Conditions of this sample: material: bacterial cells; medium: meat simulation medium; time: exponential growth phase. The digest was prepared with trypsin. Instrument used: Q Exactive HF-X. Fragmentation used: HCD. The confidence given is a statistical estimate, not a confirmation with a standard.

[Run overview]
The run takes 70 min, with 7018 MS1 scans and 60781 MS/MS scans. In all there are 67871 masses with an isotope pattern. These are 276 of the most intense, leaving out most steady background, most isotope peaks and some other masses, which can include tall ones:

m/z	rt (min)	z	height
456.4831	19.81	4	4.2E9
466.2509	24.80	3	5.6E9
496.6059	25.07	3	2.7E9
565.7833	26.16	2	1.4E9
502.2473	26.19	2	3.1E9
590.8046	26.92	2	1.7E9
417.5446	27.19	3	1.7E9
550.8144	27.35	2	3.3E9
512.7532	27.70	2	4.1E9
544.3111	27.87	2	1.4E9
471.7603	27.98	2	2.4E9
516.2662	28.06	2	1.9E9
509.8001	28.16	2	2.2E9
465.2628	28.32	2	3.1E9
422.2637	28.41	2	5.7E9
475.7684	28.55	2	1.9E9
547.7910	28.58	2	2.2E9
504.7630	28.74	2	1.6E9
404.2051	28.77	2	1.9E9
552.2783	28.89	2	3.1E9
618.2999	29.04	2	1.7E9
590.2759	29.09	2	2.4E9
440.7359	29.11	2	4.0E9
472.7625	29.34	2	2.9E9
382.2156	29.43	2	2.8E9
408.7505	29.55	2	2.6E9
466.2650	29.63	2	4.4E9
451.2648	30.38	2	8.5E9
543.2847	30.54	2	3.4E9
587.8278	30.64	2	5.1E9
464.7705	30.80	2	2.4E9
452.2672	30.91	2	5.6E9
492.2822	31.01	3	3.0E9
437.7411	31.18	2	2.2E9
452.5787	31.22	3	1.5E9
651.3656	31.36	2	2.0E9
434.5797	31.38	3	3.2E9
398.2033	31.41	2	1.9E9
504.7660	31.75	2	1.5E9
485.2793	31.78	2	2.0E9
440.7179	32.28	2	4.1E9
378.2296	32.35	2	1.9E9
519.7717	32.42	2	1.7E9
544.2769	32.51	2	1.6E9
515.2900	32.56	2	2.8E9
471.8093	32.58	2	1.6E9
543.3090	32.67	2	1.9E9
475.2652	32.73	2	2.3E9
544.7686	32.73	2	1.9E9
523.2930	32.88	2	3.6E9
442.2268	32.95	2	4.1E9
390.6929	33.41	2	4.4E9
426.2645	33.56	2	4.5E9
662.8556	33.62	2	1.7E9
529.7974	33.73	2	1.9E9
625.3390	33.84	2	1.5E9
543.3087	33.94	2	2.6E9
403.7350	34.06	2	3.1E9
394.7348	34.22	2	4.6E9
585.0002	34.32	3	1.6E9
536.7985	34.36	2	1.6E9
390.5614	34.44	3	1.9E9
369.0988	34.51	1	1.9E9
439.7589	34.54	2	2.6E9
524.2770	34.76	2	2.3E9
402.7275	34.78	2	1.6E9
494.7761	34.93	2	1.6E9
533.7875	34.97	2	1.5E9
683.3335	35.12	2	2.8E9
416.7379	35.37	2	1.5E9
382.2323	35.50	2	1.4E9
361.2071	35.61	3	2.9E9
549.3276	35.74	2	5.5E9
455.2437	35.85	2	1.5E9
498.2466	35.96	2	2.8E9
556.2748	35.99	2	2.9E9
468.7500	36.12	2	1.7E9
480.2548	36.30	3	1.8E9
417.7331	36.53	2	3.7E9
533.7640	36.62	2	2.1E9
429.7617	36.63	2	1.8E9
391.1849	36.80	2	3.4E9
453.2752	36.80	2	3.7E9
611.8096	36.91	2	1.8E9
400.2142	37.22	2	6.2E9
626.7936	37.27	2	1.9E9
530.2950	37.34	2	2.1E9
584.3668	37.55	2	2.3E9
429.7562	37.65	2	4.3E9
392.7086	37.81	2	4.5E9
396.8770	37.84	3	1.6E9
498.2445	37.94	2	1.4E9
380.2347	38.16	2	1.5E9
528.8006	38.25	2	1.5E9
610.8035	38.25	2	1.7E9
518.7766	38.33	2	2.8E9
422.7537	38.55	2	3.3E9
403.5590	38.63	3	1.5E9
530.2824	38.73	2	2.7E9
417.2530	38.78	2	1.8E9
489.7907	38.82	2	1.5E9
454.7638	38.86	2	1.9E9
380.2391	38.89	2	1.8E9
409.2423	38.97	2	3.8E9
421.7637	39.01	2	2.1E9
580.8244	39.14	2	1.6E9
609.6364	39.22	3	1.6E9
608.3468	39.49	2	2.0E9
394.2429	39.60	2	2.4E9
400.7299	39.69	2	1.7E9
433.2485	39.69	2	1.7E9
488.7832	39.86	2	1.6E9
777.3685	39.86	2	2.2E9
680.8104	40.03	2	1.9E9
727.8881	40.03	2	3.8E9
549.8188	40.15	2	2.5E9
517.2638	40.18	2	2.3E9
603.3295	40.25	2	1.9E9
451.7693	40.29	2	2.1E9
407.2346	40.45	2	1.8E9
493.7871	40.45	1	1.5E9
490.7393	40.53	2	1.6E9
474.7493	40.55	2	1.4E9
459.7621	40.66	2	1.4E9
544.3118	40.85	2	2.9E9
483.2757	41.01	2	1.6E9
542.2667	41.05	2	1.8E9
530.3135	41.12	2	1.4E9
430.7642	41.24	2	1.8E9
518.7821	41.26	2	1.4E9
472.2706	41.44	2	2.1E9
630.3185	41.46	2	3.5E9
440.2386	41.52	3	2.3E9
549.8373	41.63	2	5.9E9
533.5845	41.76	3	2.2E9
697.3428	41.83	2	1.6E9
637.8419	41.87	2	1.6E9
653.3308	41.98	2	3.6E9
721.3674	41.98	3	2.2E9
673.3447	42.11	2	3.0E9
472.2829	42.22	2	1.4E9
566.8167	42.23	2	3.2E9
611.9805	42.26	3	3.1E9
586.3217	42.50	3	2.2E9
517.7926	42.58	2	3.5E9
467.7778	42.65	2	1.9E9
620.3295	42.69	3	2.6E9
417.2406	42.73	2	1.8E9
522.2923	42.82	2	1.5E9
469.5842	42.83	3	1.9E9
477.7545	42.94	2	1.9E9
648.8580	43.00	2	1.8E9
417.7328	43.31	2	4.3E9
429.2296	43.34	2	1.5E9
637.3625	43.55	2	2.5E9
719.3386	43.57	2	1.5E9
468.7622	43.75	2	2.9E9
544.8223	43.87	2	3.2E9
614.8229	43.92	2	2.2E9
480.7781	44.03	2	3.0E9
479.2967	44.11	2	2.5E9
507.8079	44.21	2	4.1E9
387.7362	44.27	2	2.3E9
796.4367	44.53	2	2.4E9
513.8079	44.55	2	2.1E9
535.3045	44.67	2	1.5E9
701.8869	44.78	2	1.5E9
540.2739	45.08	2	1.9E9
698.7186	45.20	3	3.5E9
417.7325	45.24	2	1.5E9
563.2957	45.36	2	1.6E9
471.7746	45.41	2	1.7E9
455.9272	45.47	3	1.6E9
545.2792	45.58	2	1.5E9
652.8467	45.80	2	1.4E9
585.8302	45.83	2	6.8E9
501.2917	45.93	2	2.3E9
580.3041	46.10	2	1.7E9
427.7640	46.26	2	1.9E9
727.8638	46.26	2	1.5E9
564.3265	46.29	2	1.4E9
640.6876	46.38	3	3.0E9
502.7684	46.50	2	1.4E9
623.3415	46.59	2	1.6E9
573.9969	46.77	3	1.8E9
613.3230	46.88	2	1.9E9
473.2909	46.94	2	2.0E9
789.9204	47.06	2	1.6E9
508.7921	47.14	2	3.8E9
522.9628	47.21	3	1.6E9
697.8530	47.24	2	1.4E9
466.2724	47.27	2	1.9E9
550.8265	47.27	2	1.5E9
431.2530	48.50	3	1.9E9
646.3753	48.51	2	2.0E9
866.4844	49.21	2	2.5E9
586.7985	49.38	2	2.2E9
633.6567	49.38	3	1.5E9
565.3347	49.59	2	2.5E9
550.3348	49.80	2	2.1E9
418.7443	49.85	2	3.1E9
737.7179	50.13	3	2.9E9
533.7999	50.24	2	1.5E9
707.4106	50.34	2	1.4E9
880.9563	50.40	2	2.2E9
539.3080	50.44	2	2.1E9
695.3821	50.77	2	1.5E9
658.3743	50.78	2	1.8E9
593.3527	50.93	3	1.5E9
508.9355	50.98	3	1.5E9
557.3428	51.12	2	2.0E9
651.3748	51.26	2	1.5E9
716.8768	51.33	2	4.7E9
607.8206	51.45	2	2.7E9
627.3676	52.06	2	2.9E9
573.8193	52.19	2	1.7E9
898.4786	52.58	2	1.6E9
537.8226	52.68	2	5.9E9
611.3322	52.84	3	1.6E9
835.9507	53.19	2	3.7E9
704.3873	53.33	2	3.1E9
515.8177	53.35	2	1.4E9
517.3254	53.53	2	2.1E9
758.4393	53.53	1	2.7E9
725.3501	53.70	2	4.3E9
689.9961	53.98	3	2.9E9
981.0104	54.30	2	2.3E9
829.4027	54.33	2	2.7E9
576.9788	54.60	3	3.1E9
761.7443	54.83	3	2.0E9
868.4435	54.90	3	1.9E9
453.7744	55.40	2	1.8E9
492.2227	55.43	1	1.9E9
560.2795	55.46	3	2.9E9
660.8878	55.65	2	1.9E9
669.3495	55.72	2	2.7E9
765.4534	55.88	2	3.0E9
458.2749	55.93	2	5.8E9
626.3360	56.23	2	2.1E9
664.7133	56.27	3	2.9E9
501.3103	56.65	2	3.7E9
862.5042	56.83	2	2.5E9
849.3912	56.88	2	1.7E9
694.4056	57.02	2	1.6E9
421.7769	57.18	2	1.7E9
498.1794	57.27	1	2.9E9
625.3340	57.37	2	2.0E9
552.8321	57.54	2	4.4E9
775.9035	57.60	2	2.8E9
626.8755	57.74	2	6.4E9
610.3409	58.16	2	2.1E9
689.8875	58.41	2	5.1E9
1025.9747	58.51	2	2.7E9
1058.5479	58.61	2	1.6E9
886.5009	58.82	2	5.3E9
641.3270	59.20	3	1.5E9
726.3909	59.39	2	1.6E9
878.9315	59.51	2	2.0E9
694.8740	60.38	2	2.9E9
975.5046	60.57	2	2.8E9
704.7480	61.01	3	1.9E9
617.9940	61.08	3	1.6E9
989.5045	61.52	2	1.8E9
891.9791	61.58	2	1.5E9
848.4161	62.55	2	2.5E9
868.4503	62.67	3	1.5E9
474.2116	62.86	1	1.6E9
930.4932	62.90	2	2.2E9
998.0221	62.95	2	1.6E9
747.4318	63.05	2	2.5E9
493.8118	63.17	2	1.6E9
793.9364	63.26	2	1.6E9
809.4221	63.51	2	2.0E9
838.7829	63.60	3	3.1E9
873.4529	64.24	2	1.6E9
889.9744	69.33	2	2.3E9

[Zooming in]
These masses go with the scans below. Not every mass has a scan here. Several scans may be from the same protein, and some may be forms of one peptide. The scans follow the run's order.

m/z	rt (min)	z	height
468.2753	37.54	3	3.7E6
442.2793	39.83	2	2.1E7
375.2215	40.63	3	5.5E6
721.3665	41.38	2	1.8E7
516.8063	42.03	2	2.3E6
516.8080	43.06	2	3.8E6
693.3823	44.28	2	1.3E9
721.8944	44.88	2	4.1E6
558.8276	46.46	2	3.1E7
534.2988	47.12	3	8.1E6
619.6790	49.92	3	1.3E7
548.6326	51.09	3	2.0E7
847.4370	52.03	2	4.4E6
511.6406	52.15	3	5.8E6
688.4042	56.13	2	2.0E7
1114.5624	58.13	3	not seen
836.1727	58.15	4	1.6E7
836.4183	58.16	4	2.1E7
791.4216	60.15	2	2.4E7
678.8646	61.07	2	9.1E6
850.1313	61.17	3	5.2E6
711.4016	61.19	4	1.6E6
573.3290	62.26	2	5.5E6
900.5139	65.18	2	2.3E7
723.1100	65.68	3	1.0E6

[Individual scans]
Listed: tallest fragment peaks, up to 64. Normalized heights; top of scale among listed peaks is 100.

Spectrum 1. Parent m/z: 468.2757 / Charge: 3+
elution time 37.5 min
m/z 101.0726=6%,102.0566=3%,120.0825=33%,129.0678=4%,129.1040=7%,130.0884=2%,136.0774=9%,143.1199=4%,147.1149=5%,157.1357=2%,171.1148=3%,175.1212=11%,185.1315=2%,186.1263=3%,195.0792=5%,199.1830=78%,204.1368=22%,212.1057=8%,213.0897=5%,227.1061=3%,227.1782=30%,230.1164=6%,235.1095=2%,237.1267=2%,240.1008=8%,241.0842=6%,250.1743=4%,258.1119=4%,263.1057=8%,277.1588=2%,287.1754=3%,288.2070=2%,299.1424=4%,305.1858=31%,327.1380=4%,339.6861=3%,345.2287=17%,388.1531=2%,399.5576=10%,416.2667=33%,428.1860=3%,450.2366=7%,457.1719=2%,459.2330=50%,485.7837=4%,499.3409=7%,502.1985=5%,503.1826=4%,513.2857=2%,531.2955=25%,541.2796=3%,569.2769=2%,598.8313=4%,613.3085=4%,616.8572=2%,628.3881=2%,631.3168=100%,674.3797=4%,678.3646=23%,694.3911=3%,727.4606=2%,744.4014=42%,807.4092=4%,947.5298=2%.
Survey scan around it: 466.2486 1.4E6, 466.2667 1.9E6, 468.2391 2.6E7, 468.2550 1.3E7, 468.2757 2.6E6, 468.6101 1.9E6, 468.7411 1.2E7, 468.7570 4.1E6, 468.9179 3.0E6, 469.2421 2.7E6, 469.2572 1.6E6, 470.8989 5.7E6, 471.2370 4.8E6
Fragment ions: 175.1212 = y1; 947.5298 = y8; 616.8572 = y11^2; 171.1148 = b2; 143.1199 = a2
Candidate peptides:
* VAATLETTVKVDR	possible

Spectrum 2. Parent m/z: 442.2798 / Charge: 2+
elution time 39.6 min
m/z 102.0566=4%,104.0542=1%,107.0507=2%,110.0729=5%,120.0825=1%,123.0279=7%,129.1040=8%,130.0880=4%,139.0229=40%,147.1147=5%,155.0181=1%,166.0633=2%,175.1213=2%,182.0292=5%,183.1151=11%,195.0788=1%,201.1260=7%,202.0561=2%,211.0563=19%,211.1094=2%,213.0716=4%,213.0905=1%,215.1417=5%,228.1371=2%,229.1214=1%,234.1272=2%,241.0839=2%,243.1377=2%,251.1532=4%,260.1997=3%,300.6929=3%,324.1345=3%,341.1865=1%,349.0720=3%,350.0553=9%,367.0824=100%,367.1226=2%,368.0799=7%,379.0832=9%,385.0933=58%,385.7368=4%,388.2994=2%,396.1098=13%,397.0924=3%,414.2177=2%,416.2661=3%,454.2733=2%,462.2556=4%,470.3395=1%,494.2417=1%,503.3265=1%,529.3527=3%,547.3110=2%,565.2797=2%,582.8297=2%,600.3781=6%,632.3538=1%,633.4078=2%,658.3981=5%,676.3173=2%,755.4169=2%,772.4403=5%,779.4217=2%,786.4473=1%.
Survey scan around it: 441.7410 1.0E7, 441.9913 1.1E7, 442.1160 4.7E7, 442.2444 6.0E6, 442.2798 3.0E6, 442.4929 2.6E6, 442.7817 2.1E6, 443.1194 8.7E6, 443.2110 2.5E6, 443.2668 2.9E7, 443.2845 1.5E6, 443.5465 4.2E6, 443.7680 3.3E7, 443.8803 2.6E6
Fragment ions: 147.1147 = y1; 260.1997 = y2; 470.3395 = y4; 633.4078 = y5; 385.7368 = y6^2; 251.1532 = b2; 414.2177 = b3; 129.1040 = y1-H2O; 130.0880 = y1-NH3; 110.0729 = imm(H)
Candidate peptides:
* LHYPILK	probable
Probable second peptide in the scan: LNELQIR (2+, m/z 443.27): 175.1213 = y1; 228.1371 = b2; 416.2661 = y3; 529.3527 = y4; 658.3981 = y5; 772.4403 = y6

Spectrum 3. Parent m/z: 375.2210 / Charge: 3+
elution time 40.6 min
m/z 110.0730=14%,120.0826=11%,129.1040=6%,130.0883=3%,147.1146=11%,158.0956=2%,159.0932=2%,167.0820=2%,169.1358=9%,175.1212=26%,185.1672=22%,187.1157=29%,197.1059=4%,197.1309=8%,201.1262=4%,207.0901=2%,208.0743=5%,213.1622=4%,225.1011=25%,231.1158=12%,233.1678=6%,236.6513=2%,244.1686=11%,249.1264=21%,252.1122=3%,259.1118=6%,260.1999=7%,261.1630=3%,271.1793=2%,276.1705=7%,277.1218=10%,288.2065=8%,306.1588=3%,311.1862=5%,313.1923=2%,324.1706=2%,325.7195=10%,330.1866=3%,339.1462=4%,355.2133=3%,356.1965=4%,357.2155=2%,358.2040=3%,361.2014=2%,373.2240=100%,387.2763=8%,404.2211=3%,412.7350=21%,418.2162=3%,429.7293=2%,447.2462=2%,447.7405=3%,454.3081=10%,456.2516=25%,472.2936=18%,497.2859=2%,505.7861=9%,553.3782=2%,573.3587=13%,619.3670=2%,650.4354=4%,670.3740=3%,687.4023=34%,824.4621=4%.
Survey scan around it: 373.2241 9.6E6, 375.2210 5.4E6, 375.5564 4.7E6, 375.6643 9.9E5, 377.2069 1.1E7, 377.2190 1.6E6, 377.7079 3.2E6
Fragment ions: 175.1212 = y1; 288.2065 = y2; 387.2763 = y3; 573.3587 = y4; 687.4023 = y5; 824.4621 = y6; 412.7350 = y6^2; 456.2516 = y7^2; 505.7861 = y8^2; 213.1622 = b2; 158.0956 = y1-NH3; 271.1793 = y2-NH3; 670.3740 = y5-NH3; 404.2211 = y6-NH3^2; 447.2462 = y7-H2O^2; 447.7405 = y7-NH3^2; 185.1672 = a2; 306.1588 = VSH-H2O internal; 324.1706 = VSH internal; 339.1462 = SHN internal; 110.0730 = imm(H); 159.0932 = imm(W)
Candidate peptides:
* LVSHNWVLR	confident

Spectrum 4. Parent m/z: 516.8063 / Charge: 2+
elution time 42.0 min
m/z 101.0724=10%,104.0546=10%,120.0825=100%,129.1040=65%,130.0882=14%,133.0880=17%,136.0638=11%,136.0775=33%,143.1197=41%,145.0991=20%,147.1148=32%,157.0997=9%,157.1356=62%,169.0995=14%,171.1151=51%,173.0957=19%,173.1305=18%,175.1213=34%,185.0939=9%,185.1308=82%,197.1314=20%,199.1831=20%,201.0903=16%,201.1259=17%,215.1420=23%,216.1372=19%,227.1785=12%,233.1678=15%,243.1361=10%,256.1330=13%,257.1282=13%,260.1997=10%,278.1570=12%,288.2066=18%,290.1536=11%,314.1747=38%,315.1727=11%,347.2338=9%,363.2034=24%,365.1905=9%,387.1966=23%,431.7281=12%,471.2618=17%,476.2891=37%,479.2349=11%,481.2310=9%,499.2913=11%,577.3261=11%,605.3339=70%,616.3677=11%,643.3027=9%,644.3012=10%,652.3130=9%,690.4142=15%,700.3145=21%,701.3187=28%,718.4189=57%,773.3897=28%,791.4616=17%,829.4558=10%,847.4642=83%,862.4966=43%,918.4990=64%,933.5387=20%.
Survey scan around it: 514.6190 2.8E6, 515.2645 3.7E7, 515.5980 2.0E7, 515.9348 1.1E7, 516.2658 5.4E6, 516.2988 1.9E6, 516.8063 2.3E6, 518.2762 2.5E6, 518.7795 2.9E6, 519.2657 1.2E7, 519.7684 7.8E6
Fragment ions: 147.1148 = y1; 347.2338 = y3; 577.3261 = y5; 690.4142 = y6; 791.4616 = y7; 862.4966 = y8; 933.5387 = y9; 171.1151 = b2; 129.1040 = y1-H2O; 130.0882 = y1-NH3; 143.1197 = a2
Candidate peptides:
* VAATLETTVK	confident

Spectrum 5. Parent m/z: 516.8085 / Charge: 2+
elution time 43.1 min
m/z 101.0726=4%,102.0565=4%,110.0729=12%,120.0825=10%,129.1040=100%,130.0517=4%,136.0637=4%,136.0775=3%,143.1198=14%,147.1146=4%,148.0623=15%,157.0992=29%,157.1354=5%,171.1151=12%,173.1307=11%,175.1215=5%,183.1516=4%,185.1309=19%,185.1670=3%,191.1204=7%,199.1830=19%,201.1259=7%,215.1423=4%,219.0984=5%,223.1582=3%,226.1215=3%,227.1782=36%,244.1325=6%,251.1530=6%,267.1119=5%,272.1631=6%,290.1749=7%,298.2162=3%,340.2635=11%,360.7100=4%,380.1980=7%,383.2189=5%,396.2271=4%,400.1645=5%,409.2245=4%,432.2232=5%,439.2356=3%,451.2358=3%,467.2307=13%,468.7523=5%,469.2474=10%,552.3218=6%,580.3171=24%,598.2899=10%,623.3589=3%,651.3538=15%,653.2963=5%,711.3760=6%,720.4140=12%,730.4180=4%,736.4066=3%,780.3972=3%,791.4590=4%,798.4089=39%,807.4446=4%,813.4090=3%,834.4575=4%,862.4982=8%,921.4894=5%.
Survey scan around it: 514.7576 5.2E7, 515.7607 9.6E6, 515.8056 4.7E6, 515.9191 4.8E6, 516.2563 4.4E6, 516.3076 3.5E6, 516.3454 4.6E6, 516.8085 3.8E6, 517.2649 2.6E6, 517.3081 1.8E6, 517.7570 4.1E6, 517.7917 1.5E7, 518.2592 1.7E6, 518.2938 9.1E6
The same precursor as scan 4. Recurring here: that scan's b2, y1, y7 and y8.
Fragment ions: 147.1146 = y1; 791.4590 = y7; 862.4982 = y8; 171.1151 = b2; 129.1040 = y1-H2O; 143.1198 = a2; 102.0565 = imm(E)
Candidate peptides:
* VAATLETTVK	probable
Probable second peptide in the scan: ISNPTIFSR (2+, m/z 517.79): 175.1215 = y1; 201.1259 = b2; 409.2245 = y3; 623.3589 = y5; 720.4140 = y6; 834.4575 = y7; 921.4894 = y8

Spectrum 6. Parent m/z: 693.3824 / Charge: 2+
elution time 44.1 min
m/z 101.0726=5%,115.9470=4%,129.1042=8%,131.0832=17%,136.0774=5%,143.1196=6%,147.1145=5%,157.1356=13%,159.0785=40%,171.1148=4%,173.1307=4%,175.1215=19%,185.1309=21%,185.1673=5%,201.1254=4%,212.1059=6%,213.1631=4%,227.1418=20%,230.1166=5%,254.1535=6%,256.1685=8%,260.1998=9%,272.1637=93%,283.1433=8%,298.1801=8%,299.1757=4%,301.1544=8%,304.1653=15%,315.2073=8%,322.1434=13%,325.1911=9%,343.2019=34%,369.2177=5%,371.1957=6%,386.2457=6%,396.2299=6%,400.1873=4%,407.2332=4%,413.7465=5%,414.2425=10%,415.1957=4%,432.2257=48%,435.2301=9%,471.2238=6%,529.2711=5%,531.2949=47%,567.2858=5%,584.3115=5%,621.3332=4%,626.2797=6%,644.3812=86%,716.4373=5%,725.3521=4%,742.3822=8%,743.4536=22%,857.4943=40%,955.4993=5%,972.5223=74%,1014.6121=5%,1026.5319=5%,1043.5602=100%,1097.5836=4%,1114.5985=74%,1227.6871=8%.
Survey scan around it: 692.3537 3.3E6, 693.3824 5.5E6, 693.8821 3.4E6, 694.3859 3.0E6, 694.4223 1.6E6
Fragment ions: 175.1215 = y1; 304.1653 = y2; 432.2257 = y3; 531.2949 = y4; 644.3812 = y5; 743.4536 = y6; 857.4943 = y7; 972.5223 = y8; 1043.5602 = y9; 1114.5985 = y10; 1227.6871 = y11; 159.0785 = b2; 272.1637 = b3; 343.2019 = b4; 414.2425 = b5; 529.2711 = b6; 742.3822 = b8; 415.1957 = y3-NH3; 955.4993 = y8-NH3; 1026.5319 = y9-NH3; 254.1535 = b3-H2O; 325.1911 = b4-H2O; 396.2299 = b5-H2O; 626.2797 = b7-NH3; 725.3521 = b8-NH3; 131.0832 = a2; 315.2073 = a4; 386.2457 = a5; 157.1356 = AL-CO internal; 185.1309 = AL internal; 185.1673 = VL-CO internal; 213.1631 = VL internal; 256.1685 = ALA internal; 371.1957 = LAAD internal; 400.1873 = ADNV internal; 101.0726 = imm(Q)
Candidate peptides:
* SALAADNVLVQER	confident

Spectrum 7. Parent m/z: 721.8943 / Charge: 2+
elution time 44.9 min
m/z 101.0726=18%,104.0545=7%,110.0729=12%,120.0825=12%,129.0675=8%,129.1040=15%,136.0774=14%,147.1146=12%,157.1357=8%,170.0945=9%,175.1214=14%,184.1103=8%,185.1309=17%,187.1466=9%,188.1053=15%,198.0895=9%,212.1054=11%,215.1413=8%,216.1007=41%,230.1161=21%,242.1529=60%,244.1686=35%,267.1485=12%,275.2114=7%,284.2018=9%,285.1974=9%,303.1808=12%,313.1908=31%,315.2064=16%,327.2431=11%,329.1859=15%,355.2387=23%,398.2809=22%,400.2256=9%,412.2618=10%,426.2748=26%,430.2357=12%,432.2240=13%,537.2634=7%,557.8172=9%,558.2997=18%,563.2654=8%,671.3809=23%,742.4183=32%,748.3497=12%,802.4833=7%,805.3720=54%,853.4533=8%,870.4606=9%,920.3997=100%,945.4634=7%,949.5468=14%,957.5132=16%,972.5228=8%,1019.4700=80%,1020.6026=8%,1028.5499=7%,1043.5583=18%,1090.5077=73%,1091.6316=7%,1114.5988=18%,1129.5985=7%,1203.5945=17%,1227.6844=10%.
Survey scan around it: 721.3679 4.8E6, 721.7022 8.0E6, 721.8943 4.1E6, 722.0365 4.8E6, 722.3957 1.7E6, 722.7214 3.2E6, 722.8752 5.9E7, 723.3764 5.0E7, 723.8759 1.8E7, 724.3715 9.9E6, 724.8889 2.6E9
Fragment ions: 175.1214 = y1; 432.2240 = y3; 972.5228 = y8; 1043.5583 = y9; 1114.5988 = y10; 1227.6844 = y11; 216.1007 = b2; 329.1859 = b3; 400.2256 = b4; 198.0895 = b2-H2O; 188.1053 = a2; 101.0726 = imm(Q)
Candidate peptides:
* (+57.02)-SALAADNVLVQER	unlikely

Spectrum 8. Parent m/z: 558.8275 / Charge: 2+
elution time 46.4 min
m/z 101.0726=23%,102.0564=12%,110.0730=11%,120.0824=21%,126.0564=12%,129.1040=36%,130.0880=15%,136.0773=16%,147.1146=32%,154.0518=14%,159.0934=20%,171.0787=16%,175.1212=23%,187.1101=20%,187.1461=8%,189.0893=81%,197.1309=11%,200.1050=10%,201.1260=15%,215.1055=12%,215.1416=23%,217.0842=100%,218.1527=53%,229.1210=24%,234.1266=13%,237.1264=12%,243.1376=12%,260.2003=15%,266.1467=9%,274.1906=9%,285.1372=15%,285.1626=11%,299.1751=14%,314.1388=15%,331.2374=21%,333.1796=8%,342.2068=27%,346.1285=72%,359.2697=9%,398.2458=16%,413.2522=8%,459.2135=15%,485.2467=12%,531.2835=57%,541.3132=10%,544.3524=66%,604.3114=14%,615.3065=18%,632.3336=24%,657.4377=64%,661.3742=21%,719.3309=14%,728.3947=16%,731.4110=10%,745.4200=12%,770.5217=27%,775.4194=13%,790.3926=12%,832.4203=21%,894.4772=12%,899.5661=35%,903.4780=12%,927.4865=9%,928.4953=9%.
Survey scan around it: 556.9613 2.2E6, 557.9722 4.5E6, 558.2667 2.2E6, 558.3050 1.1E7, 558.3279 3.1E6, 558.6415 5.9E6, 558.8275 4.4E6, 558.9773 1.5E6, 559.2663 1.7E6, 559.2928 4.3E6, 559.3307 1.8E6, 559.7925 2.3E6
Fragment ions: no ion series assigned
Candidate peptides: not identified

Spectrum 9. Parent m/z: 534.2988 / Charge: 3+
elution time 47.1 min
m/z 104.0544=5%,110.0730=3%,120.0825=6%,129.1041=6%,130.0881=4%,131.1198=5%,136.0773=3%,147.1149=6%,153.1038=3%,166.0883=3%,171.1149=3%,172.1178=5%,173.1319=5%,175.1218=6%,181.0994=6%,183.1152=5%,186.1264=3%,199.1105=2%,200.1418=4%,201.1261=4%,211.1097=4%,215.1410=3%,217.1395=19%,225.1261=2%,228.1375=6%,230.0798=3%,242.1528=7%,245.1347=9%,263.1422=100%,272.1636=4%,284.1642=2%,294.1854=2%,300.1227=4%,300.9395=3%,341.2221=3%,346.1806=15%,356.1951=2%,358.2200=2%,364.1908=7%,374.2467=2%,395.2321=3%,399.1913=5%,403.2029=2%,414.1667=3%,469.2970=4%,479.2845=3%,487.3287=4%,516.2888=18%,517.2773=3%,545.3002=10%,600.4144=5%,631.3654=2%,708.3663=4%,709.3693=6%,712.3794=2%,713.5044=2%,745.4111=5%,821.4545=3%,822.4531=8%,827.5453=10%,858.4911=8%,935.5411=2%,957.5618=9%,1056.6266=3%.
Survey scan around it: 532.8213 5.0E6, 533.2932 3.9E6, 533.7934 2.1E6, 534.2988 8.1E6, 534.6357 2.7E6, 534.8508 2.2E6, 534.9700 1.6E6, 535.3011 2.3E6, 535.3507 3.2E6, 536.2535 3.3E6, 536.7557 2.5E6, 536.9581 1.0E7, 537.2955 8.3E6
Fragment ions: 147.1149 = y1; 294.1854 = y2; 395.2321 = y3; 631.3654 = y5; 745.4111 = y6; 858.4911 = y7; 957.5618 = y8; 479.2845 = y8^2; 1056.6266 = y9; 228.1375 = b2; 129.1041 = y1-H2O; 130.0881 = y1-NH3; 211.1097 = b2-NH3; 545.3002 = b10-H2O^2; 200.1418 = a2; 110.0730 = imm(H); 120.0825 = imm(F)
Candidate peptides:
* LNDTTVVLNHVTFK	probable

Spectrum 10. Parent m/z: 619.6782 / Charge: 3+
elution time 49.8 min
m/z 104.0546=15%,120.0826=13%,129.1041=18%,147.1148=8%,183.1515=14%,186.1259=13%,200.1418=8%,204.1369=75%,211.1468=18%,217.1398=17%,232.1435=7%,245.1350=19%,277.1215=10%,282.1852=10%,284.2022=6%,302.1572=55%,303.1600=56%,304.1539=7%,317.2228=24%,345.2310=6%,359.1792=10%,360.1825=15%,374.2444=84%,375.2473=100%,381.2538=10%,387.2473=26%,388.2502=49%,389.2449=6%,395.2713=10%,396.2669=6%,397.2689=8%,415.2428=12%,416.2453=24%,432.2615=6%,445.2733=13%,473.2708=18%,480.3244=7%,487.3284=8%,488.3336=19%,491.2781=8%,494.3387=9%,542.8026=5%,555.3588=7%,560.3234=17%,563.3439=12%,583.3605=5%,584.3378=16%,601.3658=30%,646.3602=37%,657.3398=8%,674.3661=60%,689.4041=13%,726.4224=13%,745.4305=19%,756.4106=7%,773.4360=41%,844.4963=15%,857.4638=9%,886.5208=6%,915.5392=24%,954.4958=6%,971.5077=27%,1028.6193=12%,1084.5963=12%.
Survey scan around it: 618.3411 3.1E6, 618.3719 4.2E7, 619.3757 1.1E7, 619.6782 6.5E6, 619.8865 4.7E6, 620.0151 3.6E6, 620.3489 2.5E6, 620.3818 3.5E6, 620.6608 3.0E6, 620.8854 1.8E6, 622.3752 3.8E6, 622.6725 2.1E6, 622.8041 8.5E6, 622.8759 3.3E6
Fragment ions: 232.1435 = y2; 345.2310 = y3; 560.3234 = y5; 674.3661 = y6; 773.4360 = y7; 886.5208 = y8; 200.1418 = b2; 555.3588 = b5; 726.4224 = b7; 857.4638 = b8; 971.5077 = b9; 1084.5963 = b10; 542.8026 = b10^2; 657.3398 = y6-NH3; 756.4106 = y7-NH3; 104.0546 = imm(M)
Candidate peptides:
* KALELGNMNIVNSQLGR	confident

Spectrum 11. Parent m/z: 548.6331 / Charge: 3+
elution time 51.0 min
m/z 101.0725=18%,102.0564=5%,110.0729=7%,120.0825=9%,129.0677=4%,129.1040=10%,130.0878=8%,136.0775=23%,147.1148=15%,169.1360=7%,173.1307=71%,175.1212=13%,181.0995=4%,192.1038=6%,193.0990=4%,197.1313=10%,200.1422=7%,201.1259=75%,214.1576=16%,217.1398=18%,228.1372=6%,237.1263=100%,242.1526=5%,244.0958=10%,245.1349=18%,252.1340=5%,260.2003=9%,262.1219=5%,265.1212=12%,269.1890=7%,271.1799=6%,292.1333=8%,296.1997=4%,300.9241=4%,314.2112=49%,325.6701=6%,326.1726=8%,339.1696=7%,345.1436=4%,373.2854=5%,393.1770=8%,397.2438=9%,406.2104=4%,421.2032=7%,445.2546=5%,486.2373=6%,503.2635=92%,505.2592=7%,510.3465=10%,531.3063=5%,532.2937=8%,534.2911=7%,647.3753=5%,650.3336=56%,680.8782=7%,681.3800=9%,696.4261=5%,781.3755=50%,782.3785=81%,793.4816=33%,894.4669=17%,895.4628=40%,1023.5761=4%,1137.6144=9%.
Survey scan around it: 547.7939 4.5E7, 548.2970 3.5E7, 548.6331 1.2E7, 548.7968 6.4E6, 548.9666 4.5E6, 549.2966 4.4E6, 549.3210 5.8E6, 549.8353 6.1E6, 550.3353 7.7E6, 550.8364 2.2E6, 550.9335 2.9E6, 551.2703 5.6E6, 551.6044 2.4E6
Fragment ions: no ion series assigned
Candidate peptides: no reliable match

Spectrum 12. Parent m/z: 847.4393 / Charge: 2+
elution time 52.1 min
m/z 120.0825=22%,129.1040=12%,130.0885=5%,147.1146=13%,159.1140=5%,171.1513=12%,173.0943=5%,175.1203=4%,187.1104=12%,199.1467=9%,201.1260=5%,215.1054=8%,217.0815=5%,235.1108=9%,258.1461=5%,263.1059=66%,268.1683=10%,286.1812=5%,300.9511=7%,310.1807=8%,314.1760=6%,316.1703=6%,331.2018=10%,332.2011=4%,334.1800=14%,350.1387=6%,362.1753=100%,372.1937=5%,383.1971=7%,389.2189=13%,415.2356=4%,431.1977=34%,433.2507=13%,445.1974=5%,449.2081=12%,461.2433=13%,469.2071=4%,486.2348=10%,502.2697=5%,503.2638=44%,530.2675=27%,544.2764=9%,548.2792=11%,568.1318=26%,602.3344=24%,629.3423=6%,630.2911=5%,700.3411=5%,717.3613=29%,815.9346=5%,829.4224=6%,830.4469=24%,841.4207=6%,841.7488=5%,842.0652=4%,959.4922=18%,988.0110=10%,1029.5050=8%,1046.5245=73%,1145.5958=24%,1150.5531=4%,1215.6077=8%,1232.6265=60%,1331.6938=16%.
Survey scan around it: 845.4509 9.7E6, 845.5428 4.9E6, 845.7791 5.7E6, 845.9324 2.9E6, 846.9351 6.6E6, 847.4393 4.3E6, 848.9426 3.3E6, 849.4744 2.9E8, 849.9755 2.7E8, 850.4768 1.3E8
Fragment ions: 147.1146 = y1; 389.2189 = y3; 503.2638 = y4; 602.3344 = y5; 717.3613 = y6; 830.4469 = y7; 959.4922 = y8; 1046.5245 = y9; 1145.5958 = y10; 1232.6265 = y11; 1331.6938 = y12; 263.1059 = b2; 362.1753 = b3; 461.2433 = b4; 548.2792 = b5; 129.1040 = y1-H2O; 130.0885 = y1-NH3; 258.1461 = y2-NH3; 372.1937 = y3-NH3; 486.2348 = y4-NH3; 700.3411 = y6-NH3; 1029.5050 = y9-NH3; 1215.6077 = y11-NH3; 530.2675 = b5-H2O; 629.3423 = b6-H2O; 235.1108 = a2; 334.1800 = a3; 433.2507 = a4; 159.1140 = VS-CO internal; 171.1513 = VV-CO internal; 187.1104 = VS internal; 199.1467 = VV internal; 215.1054 = DV internal; 268.1683 = VVS-H2O internal; 286.1812 = VVS internal; 314.1760 = DVV internal; 445.1974 = SELD internal; 120.0825 = imm(F)
Candidate peptides:
* FDVVSVSELDVNNQK at M+1	confident

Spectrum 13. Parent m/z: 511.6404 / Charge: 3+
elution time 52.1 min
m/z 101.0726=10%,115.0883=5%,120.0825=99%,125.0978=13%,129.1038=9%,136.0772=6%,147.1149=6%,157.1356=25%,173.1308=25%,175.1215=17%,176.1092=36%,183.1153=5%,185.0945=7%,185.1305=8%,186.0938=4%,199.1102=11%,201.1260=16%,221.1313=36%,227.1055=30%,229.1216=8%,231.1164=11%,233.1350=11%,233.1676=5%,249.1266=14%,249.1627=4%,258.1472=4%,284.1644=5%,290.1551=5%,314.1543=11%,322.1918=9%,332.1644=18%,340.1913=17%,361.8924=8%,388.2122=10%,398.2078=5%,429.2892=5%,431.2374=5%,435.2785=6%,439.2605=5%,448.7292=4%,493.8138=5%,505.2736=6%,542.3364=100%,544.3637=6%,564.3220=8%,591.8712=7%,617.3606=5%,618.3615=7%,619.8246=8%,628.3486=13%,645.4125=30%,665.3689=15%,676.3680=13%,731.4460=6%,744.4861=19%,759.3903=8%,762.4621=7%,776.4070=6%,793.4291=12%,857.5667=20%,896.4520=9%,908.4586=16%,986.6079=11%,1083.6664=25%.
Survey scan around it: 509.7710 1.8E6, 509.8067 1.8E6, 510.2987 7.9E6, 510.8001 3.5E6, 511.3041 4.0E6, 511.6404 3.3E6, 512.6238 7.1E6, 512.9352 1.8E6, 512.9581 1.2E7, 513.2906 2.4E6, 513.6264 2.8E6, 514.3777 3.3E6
Fragment ions: 175.1215 = y1; 544.3637 = y4; 645.4125 = y5; 744.4861 = y6; 857.5667 = y7; 429.2892 = y7^2; 986.6079 = y8; 493.8138 = y8^2; 1083.6664 = y9; 542.3364 = y9^2; 591.8712 = y10^2; 249.1266 = b2; 231.1164 = b2-H2O; 332.1644 = b3-H2O; 431.2374 = b4-H2O; 221.1313 = a2; 173.1308 = TV-CO internal; 183.1153 = TV-H2O internal; 199.1102 = PE-CO internal; 201.1260 = TV internal; 227.1055 = PE internal; 340.1913 = PEL internal; 439.2605 = VPEL internal; 101.0726 = imm(Q); 120.0825 = imm(F)
Candidate peptides:
* FTTVPELVTQLKR at M+1	confident

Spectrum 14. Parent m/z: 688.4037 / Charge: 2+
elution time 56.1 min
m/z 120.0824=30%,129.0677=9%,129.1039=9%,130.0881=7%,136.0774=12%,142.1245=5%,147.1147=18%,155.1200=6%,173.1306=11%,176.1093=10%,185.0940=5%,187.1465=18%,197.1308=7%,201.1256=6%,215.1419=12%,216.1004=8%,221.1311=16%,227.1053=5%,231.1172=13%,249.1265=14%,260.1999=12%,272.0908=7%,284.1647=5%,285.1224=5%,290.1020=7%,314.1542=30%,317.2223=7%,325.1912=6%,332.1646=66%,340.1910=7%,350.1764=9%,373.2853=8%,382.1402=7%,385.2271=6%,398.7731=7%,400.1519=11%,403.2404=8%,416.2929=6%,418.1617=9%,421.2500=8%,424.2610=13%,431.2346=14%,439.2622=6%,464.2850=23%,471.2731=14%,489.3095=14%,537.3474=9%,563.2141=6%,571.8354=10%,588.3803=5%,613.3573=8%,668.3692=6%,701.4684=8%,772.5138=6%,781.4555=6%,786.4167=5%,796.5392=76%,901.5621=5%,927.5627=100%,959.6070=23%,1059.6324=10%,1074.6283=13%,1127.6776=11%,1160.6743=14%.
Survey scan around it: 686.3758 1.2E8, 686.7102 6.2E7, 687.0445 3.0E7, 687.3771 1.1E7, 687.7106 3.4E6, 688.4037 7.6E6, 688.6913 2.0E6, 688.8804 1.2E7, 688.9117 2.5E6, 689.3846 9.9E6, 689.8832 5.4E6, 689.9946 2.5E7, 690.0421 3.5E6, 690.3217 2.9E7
Fragment ions: 147.1147 = y1; 260.1999 = y2; 489.3095 = y4; 588.3803 = y5; 701.4684 = y6; 927.5627 = y8; 464.2850 = y8^2; 1127.6776 = y10; 249.1265 = b2; 350.1764 = b3; 129.1039 = y1-H2O; 130.0881 = y1-NH3; 231.1172 = b2-H2O; 332.1646 = b3-H2O; 431.2346 = b4-H2O; 221.1311 = a2; 173.1306 = TV-CO internal; 197.1308 = VP internal; 201.1256 = TV internal; 227.1053 = PE internal; 340.1910 = PEL internal; 439.2622 = VPEL internal; 668.3692 = PELVTQ internal; 120.0824 = imm(F)
Candidate peptides:
* FTTVPELVTQLK	confident
Probable second peptide in the scan: AGSSDYPLNVILK (2+, m/z 688.88): 129.0677 = b2; 216.1004 = b3; 373.2853 = y3; 418.1617 = b5; 796.5392 = y7; 959.6070 = y8; 1074.6283 = y9

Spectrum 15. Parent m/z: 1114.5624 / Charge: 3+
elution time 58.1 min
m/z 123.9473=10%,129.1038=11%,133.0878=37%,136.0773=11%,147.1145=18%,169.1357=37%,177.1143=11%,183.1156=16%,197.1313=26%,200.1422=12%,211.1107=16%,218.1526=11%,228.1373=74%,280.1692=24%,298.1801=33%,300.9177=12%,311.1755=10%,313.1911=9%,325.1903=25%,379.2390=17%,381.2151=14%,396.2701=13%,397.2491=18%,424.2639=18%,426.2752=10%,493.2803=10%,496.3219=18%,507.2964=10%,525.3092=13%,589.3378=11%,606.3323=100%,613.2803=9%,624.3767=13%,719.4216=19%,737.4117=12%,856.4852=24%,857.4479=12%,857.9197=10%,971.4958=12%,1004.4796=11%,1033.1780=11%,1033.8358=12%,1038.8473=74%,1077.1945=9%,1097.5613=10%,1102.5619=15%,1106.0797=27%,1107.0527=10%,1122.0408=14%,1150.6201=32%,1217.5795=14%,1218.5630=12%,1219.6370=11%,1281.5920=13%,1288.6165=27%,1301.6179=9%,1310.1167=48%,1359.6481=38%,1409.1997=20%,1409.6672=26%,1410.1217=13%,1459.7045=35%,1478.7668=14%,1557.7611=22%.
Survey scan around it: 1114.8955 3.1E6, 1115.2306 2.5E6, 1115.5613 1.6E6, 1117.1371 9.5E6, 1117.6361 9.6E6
Fragment ions: 147.1145 = y1; 218.1526 = y2; 381.2151 = y3; 606.3323 = y5; 719.4216 = y6; 856.4852 = y7; 971.4958 = y8; 1102.5619 = y9; 1217.5795 = y10; 1288.6165 = y11; 1122.0408 = y20^2; 1281.5920 = y23^2; 1310.1167 = y24^2; 1359.6481 = y25^2; 1409.1997 = y26^2; 1459.7045 = y27^2; 1557.7611 = y29^2; 1038.8473 = y29^3; 228.1373 = b2; 325.1903 = b3; 424.2639 = b4; 525.3092 = b5; 624.3767 = b6; 129.1038 = y1-H2O; 1301.6179 = y24-NH3^2; 211.1107 = b2-NH3; 507.2964 = b5-H2O; 1219.6370 = b12-NH3; 200.1422 = a2; 169.1357 = PV-CO internal; 197.1313 = PV internal; 280.1692 = PVT-H2O internal; 298.1801 = PVT internal; 311.1755 = NPV internal; 313.1911 = VVGG internal; 397.2491 = PVTV internal; 496.3219 = PVTVV internal; 136.0773 = imm(Y)
Candidate peptides:
* LNPVTVVGGFDHVYGGDVNIADMDHLPQYAK	confident

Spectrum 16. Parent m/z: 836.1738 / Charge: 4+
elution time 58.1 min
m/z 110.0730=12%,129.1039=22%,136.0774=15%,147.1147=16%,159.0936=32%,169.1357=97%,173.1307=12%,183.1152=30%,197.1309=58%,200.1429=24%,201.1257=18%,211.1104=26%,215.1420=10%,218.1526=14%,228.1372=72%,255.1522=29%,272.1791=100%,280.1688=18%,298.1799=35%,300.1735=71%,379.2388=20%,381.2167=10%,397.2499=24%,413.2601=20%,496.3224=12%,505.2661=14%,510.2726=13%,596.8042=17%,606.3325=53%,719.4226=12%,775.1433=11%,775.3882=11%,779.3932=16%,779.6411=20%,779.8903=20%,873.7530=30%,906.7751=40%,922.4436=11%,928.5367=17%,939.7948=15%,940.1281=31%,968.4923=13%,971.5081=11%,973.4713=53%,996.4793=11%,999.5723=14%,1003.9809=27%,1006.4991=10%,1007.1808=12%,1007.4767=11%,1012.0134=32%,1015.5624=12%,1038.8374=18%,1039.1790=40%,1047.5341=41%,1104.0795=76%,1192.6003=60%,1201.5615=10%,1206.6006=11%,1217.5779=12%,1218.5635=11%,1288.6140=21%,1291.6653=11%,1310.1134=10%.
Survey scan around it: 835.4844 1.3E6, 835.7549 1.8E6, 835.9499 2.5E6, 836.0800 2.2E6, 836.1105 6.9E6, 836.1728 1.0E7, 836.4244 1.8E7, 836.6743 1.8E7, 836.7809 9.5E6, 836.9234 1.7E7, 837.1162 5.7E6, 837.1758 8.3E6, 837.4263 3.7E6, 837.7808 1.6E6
The same neutral mass as scan 15, at another charge and at about the same time. The peaks in common include scan 15's y2, y3, y5, y6, y8, y10, y11 and y24^2.
Fragment ions: 147.1147 = y1; 218.1526 = y2; 381.2167 = y3; 606.3325 = y5; 719.4226 = y6; 971.5081 = y8; 1217.5779 = y10; 1288.6140 = y11; 922.4436 = y17^2; 1003.9809 = y18^2; 1310.1134 = y24^2; 873.7530 = y24^3; 906.7751 = y25^3; 939.7948 = y26^3; 973.4713 = y27^3; 1006.4991 = y28^3; 779.3932 = y29^4; 228.1372 = b2; 129.1039 = y1-H2O; 201.1257 = y2-NH3; 211.1104 = b2-NH3; 200.1429 = a2; 280.1688 = PVT-H2O internal; 298.1799 = PVT internal; 397.2499 = PVTV internal; 496.3224 = PVTVV internal; 110.0730 = imm(H); 136.0774 = imm(Y); 779.6411 = y29^4 iso1; 779.8903 = y29^4 iso2; 940.1281 = y26^3 iso1
Candidate peptides:
* LNPVTVVGGFDHVYGGDVNIADMDHLPQYAK	confident

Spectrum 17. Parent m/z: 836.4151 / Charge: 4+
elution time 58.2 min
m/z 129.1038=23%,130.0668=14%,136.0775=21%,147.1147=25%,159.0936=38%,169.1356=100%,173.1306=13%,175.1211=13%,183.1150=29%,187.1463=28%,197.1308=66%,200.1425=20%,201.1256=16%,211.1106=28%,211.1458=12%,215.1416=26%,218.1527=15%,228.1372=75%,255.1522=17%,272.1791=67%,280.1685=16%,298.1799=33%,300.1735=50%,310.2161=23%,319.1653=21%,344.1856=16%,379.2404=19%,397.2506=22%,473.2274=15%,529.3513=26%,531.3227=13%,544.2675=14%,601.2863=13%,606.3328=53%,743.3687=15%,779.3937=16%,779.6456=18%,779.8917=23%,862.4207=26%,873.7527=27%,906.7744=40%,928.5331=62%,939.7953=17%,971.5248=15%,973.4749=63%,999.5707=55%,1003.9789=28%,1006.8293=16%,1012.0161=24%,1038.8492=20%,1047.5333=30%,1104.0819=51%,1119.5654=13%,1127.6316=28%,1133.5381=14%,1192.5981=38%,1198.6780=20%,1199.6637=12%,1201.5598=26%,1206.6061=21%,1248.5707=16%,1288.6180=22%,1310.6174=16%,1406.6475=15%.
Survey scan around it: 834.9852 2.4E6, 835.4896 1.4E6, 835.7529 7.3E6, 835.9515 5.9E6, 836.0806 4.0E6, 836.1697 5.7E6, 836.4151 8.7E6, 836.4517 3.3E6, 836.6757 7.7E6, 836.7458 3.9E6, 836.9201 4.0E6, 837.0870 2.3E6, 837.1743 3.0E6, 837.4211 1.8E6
Fragment ions: 147.1147 = y1; 218.1527 = y2; 606.3328 = y5; 1288.6180 = y11; 1310.6174 = y24^2; 1006.8293 = y28^3; 228.1372 = b2; 129.1038 = y1-H2O; 201.1256 = y2-NH3; 211.1106 = b2-NH3; 200.1425 = a2; 136.0775 = imm(Y)
Candidate peptides:
* LNPVTVVGGFDHVYGGDVN(+0.98)IADMDHLPQYAK	unlikely
* LNPVTVVGGFDHVYGGDVNIADMDHLPQYAK at M+1	unlikely

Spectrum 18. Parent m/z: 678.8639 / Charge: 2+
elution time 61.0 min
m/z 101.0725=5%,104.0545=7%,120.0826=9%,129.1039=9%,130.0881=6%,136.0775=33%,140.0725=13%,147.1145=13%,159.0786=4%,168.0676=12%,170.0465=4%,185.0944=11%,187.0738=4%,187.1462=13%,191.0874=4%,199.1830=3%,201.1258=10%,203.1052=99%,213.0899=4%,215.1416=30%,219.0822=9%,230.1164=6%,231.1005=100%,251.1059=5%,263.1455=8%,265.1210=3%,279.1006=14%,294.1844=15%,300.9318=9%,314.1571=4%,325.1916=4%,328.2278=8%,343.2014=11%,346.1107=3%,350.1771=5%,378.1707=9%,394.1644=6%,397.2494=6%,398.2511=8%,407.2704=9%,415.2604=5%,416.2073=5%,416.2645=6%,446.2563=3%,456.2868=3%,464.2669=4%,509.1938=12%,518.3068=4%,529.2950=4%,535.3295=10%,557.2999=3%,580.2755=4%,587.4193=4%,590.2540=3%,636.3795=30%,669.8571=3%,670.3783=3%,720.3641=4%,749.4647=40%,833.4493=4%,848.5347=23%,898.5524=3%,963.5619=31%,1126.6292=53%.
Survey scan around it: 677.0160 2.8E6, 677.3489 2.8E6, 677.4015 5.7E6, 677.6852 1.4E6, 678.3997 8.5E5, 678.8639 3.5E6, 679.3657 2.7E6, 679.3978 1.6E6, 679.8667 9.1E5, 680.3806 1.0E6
Fragment ions: 147.1145 = y1; 294.1844 = y2; 407.2704 = y3; 535.3295 = y4; 636.3795 = y5; 749.4647 = y6; 848.5347 = y7; 963.5619 = y8; 1126.6292 = y9; 231.1005 = b2; 394.1644 = b3; 509.1938 = b4; 129.1039 = y1-H2O; 130.0881 = y1-NH3; 518.3068 = y4-NH3; 213.0899 = b2-H2O; 590.2540 = b5-H2O; 203.1052 = a2; 669.8571 = precursor-H2O^2; 187.1462 = LT-CO internal; 215.1416 = LT internal; 230.1164 = TQ internal; 251.1059 = YD-CO internal; 279.1006 = YD internal; 325.1916 = LTQ-H2O internal; 343.2014 = LTQ internal; 378.1707 = YDV internal; 456.2868 = LTQI internal; 101.0725 = imm(Q); 120.0826 = imm(F); 136.0775 = imm(Y)
Candidate peptides:
* TEYDVLTQIFK	confident

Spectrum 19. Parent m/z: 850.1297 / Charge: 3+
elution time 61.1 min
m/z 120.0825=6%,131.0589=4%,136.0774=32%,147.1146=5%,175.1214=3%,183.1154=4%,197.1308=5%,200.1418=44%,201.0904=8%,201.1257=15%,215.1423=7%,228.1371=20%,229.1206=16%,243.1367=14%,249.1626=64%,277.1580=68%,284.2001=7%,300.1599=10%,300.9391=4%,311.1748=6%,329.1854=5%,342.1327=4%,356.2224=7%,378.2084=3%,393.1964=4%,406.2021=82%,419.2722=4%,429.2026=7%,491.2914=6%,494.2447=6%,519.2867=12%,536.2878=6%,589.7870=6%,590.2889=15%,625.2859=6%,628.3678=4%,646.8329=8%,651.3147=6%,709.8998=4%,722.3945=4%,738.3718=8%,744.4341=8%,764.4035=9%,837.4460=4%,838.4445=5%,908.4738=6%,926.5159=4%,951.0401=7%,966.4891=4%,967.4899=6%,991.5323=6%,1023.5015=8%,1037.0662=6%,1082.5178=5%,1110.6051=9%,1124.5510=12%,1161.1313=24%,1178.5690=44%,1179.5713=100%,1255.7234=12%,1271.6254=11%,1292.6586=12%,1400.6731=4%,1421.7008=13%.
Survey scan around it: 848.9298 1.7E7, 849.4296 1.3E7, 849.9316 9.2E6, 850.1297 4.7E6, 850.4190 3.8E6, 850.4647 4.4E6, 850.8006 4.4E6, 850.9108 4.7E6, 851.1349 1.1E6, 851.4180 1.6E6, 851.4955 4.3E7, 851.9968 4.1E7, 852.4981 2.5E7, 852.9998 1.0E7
Fragment ions: 147.1146 = y1; 536.2878 = y4; 651.3147 = y5; 764.4035 = y6; 991.5323 = y8; 951.0401 = y16^2; 1037.0662 = y18^2; 1110.6051 = y19^2; 1161.1313 = y20^2; 228.1371 = b2; 329.1854 = b3; 311.1748 = b3-H2O; 200.1418 = a2; 120.0825 = imm(F)
Candidate peptides:
* NITFGDTRPITVEINILDFNQK	probable
Probable second peptide in the scan: YLELPDEVLMTSMR (2+, m/z 848.93): 175.1214 = y1; 277.1580 = b2; 393.1964 = y3; 406.2021 = b3; 494.2447 = y4; 519.2867 = b4; 625.2859 = y5; 738.3718 = y6; 837.4460 = y7; 966.4891 = y8; 1178.5690 = y10

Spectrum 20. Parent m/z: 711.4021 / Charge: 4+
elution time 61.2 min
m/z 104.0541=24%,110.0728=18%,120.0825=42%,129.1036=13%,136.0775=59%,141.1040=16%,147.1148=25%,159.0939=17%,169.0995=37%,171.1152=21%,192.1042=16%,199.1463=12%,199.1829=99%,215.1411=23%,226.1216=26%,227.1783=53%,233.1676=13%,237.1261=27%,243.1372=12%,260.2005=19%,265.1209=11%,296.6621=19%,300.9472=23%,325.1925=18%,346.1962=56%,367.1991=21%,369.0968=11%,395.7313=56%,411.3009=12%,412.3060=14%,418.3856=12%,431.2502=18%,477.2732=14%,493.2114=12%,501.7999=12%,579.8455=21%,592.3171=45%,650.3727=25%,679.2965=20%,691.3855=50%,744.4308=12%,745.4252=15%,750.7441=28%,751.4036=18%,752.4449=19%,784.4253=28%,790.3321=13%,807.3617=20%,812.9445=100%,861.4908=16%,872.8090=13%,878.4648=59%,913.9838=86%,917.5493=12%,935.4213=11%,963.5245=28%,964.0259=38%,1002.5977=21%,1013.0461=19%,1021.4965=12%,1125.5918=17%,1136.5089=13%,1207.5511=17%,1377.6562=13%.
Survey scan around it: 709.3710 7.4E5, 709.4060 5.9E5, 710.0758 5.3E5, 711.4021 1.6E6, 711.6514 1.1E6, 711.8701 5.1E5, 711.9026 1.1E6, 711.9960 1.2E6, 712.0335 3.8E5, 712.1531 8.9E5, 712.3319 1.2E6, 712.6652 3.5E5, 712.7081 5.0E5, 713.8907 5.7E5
Fragment ions: 147.1148 = y1; 260.2005 = y2; 752.4449 = y7; 1002.5977 = y9; 501.7999 = y9^2; 579.8455 = y11^2; 784.4253 = y14^2; 812.9445 = y15^2; 878.4648 = y16^2; 913.9838 = y17^2; 963.5245 = y18^2; 1013.0461 = y19^2; 750.7441 = y21^3; 872.8090 = y25^3; 227.1783 = b2; 917.5493 = b9; 129.1036 = y1-H2O; 199.1829 = a2; 141.1040 = PA-CO internal; 169.0995 = PA internal; 171.1152 = VA internal; 199.1463 = VV internal; 226.1216 = PQ internal; 325.1925 = PQV internal; 367.1991 = PAPT internal; 592.3171 = PAPTPQ internal; 104.0541 = imm(M); 110.0728 = imm(H); 120.0825 = imm(F); 964.0259 = y18^2 iso1
Candidate peptides:
* ILPAPTPQVVAMGFFDGVHLGHQAVIK	confident

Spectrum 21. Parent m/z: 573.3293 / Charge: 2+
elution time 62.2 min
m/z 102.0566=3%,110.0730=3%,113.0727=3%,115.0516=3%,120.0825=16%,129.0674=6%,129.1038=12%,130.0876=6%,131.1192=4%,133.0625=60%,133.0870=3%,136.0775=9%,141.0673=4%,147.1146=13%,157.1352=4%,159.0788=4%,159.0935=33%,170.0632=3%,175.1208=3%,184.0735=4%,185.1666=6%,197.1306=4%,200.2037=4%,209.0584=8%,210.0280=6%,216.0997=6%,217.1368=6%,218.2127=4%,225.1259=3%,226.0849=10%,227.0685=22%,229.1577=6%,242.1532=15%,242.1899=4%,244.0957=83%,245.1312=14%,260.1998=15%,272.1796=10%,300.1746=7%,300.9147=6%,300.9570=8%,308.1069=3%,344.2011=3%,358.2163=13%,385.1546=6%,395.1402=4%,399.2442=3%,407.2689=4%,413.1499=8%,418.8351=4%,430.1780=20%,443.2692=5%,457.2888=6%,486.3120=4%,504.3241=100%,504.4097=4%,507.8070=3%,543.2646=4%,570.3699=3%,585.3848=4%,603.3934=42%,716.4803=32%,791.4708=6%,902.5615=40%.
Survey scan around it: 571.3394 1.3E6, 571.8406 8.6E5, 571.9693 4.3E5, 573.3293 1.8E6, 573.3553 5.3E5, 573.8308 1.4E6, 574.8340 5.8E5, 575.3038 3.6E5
Fragment ions: 147.1146 = y1; 260.1998 = y2; 407.2689 = y3; 504.3241 = y4; 603.3934 = y5; 716.4803 = y6; 902.5615 = y7; 244.0957 = b2; 430.1780 = b3; 543.2646 = b4; 129.1038 = y1-H2O; 130.0876 = y1-NH3; 242.1899 = y2-H2O; 486.3120 = y4-H2O; 443.2692 = y7-NH3^2; 226.0849 = b2-H2O; 227.0685 = b2-NH3; 413.1499 = b3-NH3; 216.0997 = a2; 197.1306 = VP internal; 217.1368 = PF-CO internal; 245.1312 = PF internal; 272.1796 = WI-CO internal; 300.1746 = WI internal; 344.2011 = VPF internal; 358.2163 = PFL internal; 399.2442 = WIV internal; 457.2888 = IVPF internal; 120.0825 = imm(F); 159.0935 = imm(W)
Candidate peptides:
* DQWIVPFLK	confident

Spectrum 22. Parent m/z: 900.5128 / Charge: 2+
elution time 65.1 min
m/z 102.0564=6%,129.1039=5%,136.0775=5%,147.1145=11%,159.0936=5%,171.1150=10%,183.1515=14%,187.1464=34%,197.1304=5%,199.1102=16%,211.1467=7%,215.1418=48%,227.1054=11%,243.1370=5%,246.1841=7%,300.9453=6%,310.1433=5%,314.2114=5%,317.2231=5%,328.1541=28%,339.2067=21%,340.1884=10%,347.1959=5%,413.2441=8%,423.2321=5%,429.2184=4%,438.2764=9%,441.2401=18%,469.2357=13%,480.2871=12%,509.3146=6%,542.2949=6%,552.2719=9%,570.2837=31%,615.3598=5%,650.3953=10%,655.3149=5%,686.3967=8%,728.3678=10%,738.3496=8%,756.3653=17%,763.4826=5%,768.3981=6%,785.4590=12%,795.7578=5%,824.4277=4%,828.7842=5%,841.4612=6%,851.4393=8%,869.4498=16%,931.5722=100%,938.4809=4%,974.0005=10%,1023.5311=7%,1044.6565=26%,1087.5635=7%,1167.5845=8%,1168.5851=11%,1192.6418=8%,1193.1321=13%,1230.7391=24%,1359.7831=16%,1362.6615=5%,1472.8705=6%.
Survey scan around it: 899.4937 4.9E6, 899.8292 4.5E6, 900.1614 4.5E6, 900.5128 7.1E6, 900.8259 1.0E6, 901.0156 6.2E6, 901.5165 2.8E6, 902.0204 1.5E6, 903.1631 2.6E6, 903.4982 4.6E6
Fragment ions: 147.1145 = y1; 246.1841 = y2; 317.2231 = y3; 480.2871 = y4; 650.3953 = y6; 763.4826 = y7; 931.5722 = y9; 1044.6565 = y10; 1230.7391 = y11; 1359.7831 = y12; 1472.8705 = y13; 199.1102 = b2; 328.1541 = b3; 441.2401 = b4; 570.2837 = b5; 756.3653 = b6; 869.4498 = b7; 129.1039 = y1-H2O; 310.1433 = b3-H2O; 423.2321 = b4-H2O; 552.2719 = b5-H2O; 738.3496 = b6-H2O; 851.4393 = b7-H2O; 171.1150 = a2; 413.2441 = a4; 728.3678 = a6; 841.4612 = a7; 183.1515 = LP-CO internal; 211.1467 = LP internal; 215.1418 = EL-CO internal; 227.1054 = PE internal; 243.1370 = EL internal; 339.2067 = PAIG internal; 340.1884 = PEL internal; 429.2184 = LEW internal; 469.2357 = PELE internal; 615.3598 = PAIGIY internal; 655.3149 = PELEW internal; 768.3981 = PELEWL internal; 102.0564 = imm(E); 136.0775 = imm(Y); 159.0936 = imm(W)
Candidate peptides:
* TPELEWLPAIGIYAVK	confident

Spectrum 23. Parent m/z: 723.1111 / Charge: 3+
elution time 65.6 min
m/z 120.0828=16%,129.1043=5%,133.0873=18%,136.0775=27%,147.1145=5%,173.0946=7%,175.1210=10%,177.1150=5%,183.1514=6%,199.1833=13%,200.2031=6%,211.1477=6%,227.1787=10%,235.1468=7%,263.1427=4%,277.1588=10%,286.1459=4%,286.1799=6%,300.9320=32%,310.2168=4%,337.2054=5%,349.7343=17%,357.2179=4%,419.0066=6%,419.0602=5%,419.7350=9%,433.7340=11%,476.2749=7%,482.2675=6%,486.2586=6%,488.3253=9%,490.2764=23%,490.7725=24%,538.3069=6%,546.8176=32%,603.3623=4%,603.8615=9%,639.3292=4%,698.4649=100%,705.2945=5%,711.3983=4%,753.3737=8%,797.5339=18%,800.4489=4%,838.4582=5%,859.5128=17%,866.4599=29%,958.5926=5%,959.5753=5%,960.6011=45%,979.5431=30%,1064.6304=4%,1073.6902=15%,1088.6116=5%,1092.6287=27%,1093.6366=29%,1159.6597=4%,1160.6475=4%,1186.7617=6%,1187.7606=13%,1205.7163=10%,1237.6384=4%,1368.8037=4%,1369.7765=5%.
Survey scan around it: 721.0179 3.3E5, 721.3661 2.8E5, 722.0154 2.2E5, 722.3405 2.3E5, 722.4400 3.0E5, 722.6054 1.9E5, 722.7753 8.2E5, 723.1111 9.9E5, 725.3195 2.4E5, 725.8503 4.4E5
Fragment ions: 175.1210 = y1; 488.3253 = y4; 698.4649 = y6; 349.7343 = y6^2; 797.5339 = y7; 960.6011 = y8; 1073.6902 = y9; 1186.7617 = y10; 639.3292 = b6; 753.3737 = b7; 866.4599 = b8; 433.7340 = b8^2; 979.5431 = b9; 490.2764 = b9^2; 1092.6287 = b10; 546.8176 = b10^2; 1205.7163 = b11; 603.3623 = b11^2; 538.3069 = b10-NH3^2; 838.4582 = a8; 1064.6304 = a10; 183.1514 = PI-CO internal; 199.1833 = IL-CO internal; 211.1477 = PI internal; 227.1787 = IL internal; 235.1468 = YV-CO internal; 263.1427 = YV internal; 277.1588 = IY internal; 310.2168 = VPI internal; 136.0775 = imm(Y); 603.8615 = b11^2 iso1; 1093.6366 = b10 iso1; 1187.7606 = y10 iso1
Candidate peptides:
* AAQRPDNILLIYVPIVLTR at M+2	confident

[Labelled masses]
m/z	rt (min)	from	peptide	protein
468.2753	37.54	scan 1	VAATLETTVKVDR (only a guess)	rplT, if the peptide is right
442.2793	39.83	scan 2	LHYPILK	ribF
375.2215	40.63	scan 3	LVSHNWVLR	cydC
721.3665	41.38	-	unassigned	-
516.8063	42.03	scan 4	VAATLETTVK	rplT
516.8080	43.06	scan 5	VAATLETTVK	rplT
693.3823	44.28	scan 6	SALAADNVLVQER	rplT
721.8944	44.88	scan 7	(+57.02)-SALAADNVLVQER (only a guess)	rplT, if the peptide is right
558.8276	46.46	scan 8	unassigned	-
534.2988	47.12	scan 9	LNDTTVVLNHVTFK	cydC
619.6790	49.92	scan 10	KALELGNMNIVNSQLGR	ribF
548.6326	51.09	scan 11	unassigned	-
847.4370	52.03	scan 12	FDVVSVSELDVNNQK at M+1	ribF
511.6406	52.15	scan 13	FTTVPELVTQLKR at M+1	ribF
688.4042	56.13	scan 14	FTTVPELVTQLK	ribF
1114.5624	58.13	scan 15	LNPVTVVGGFDHVYGGDVNIADMDHLPQYAK	ribF
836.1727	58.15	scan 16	LNPVTVVGGFDHVYGGDVNIADMDHLPQYAK	ribF
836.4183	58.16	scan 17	LNPVTVVGGFDHVYGGDVN(+0.98)IADMDHLPQYAK (only a guess)	ribF, if the peptide is right
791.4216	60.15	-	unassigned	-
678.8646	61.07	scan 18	TEYDVLTQIFK	cydC
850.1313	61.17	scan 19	NITFGDTRPITVEINILDFNQK	ribF
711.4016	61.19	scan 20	ILPAPTPQVVAMGFFDGVHLGHQAVIK	ribF
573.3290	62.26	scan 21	DQWIVPFLK	cydC
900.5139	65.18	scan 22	TPELEWLPAIGIYAVK	ribF
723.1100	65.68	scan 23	AAQRPDNILLIYVPIVLTR at M+2	cydC

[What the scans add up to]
- Scans 2, 10, 12, 13, 14, 15, 16, 19, 20 and 22: 9 peptides of Riboflavin biosynthesis protein (ribF, A0AB35FX49). These scans cover residues 7-13, 15-41, 120-150, 153-167, 175-191, 218-233, 250-271 and 291-303 of its 316 residues. Scan 17 may belong here too.
- Scans 3, 9, 18, 21 and 23: 5 peptides of Thiol reductant ABC exporter subunit CydC (cydC, A0AB35G0S3). These scans cover residues 11-19, 53-71, 86-94, 334-347 and 509-519 of its 576 residues.
- Scans 4, 5 and 6: 2 peptides of Large ribosomal subunit protein bL20 (rplT, A0AB35FYJ0). These scans cover residues 114-136 of its 139 residues. Scans 1 and 7 may belong here too.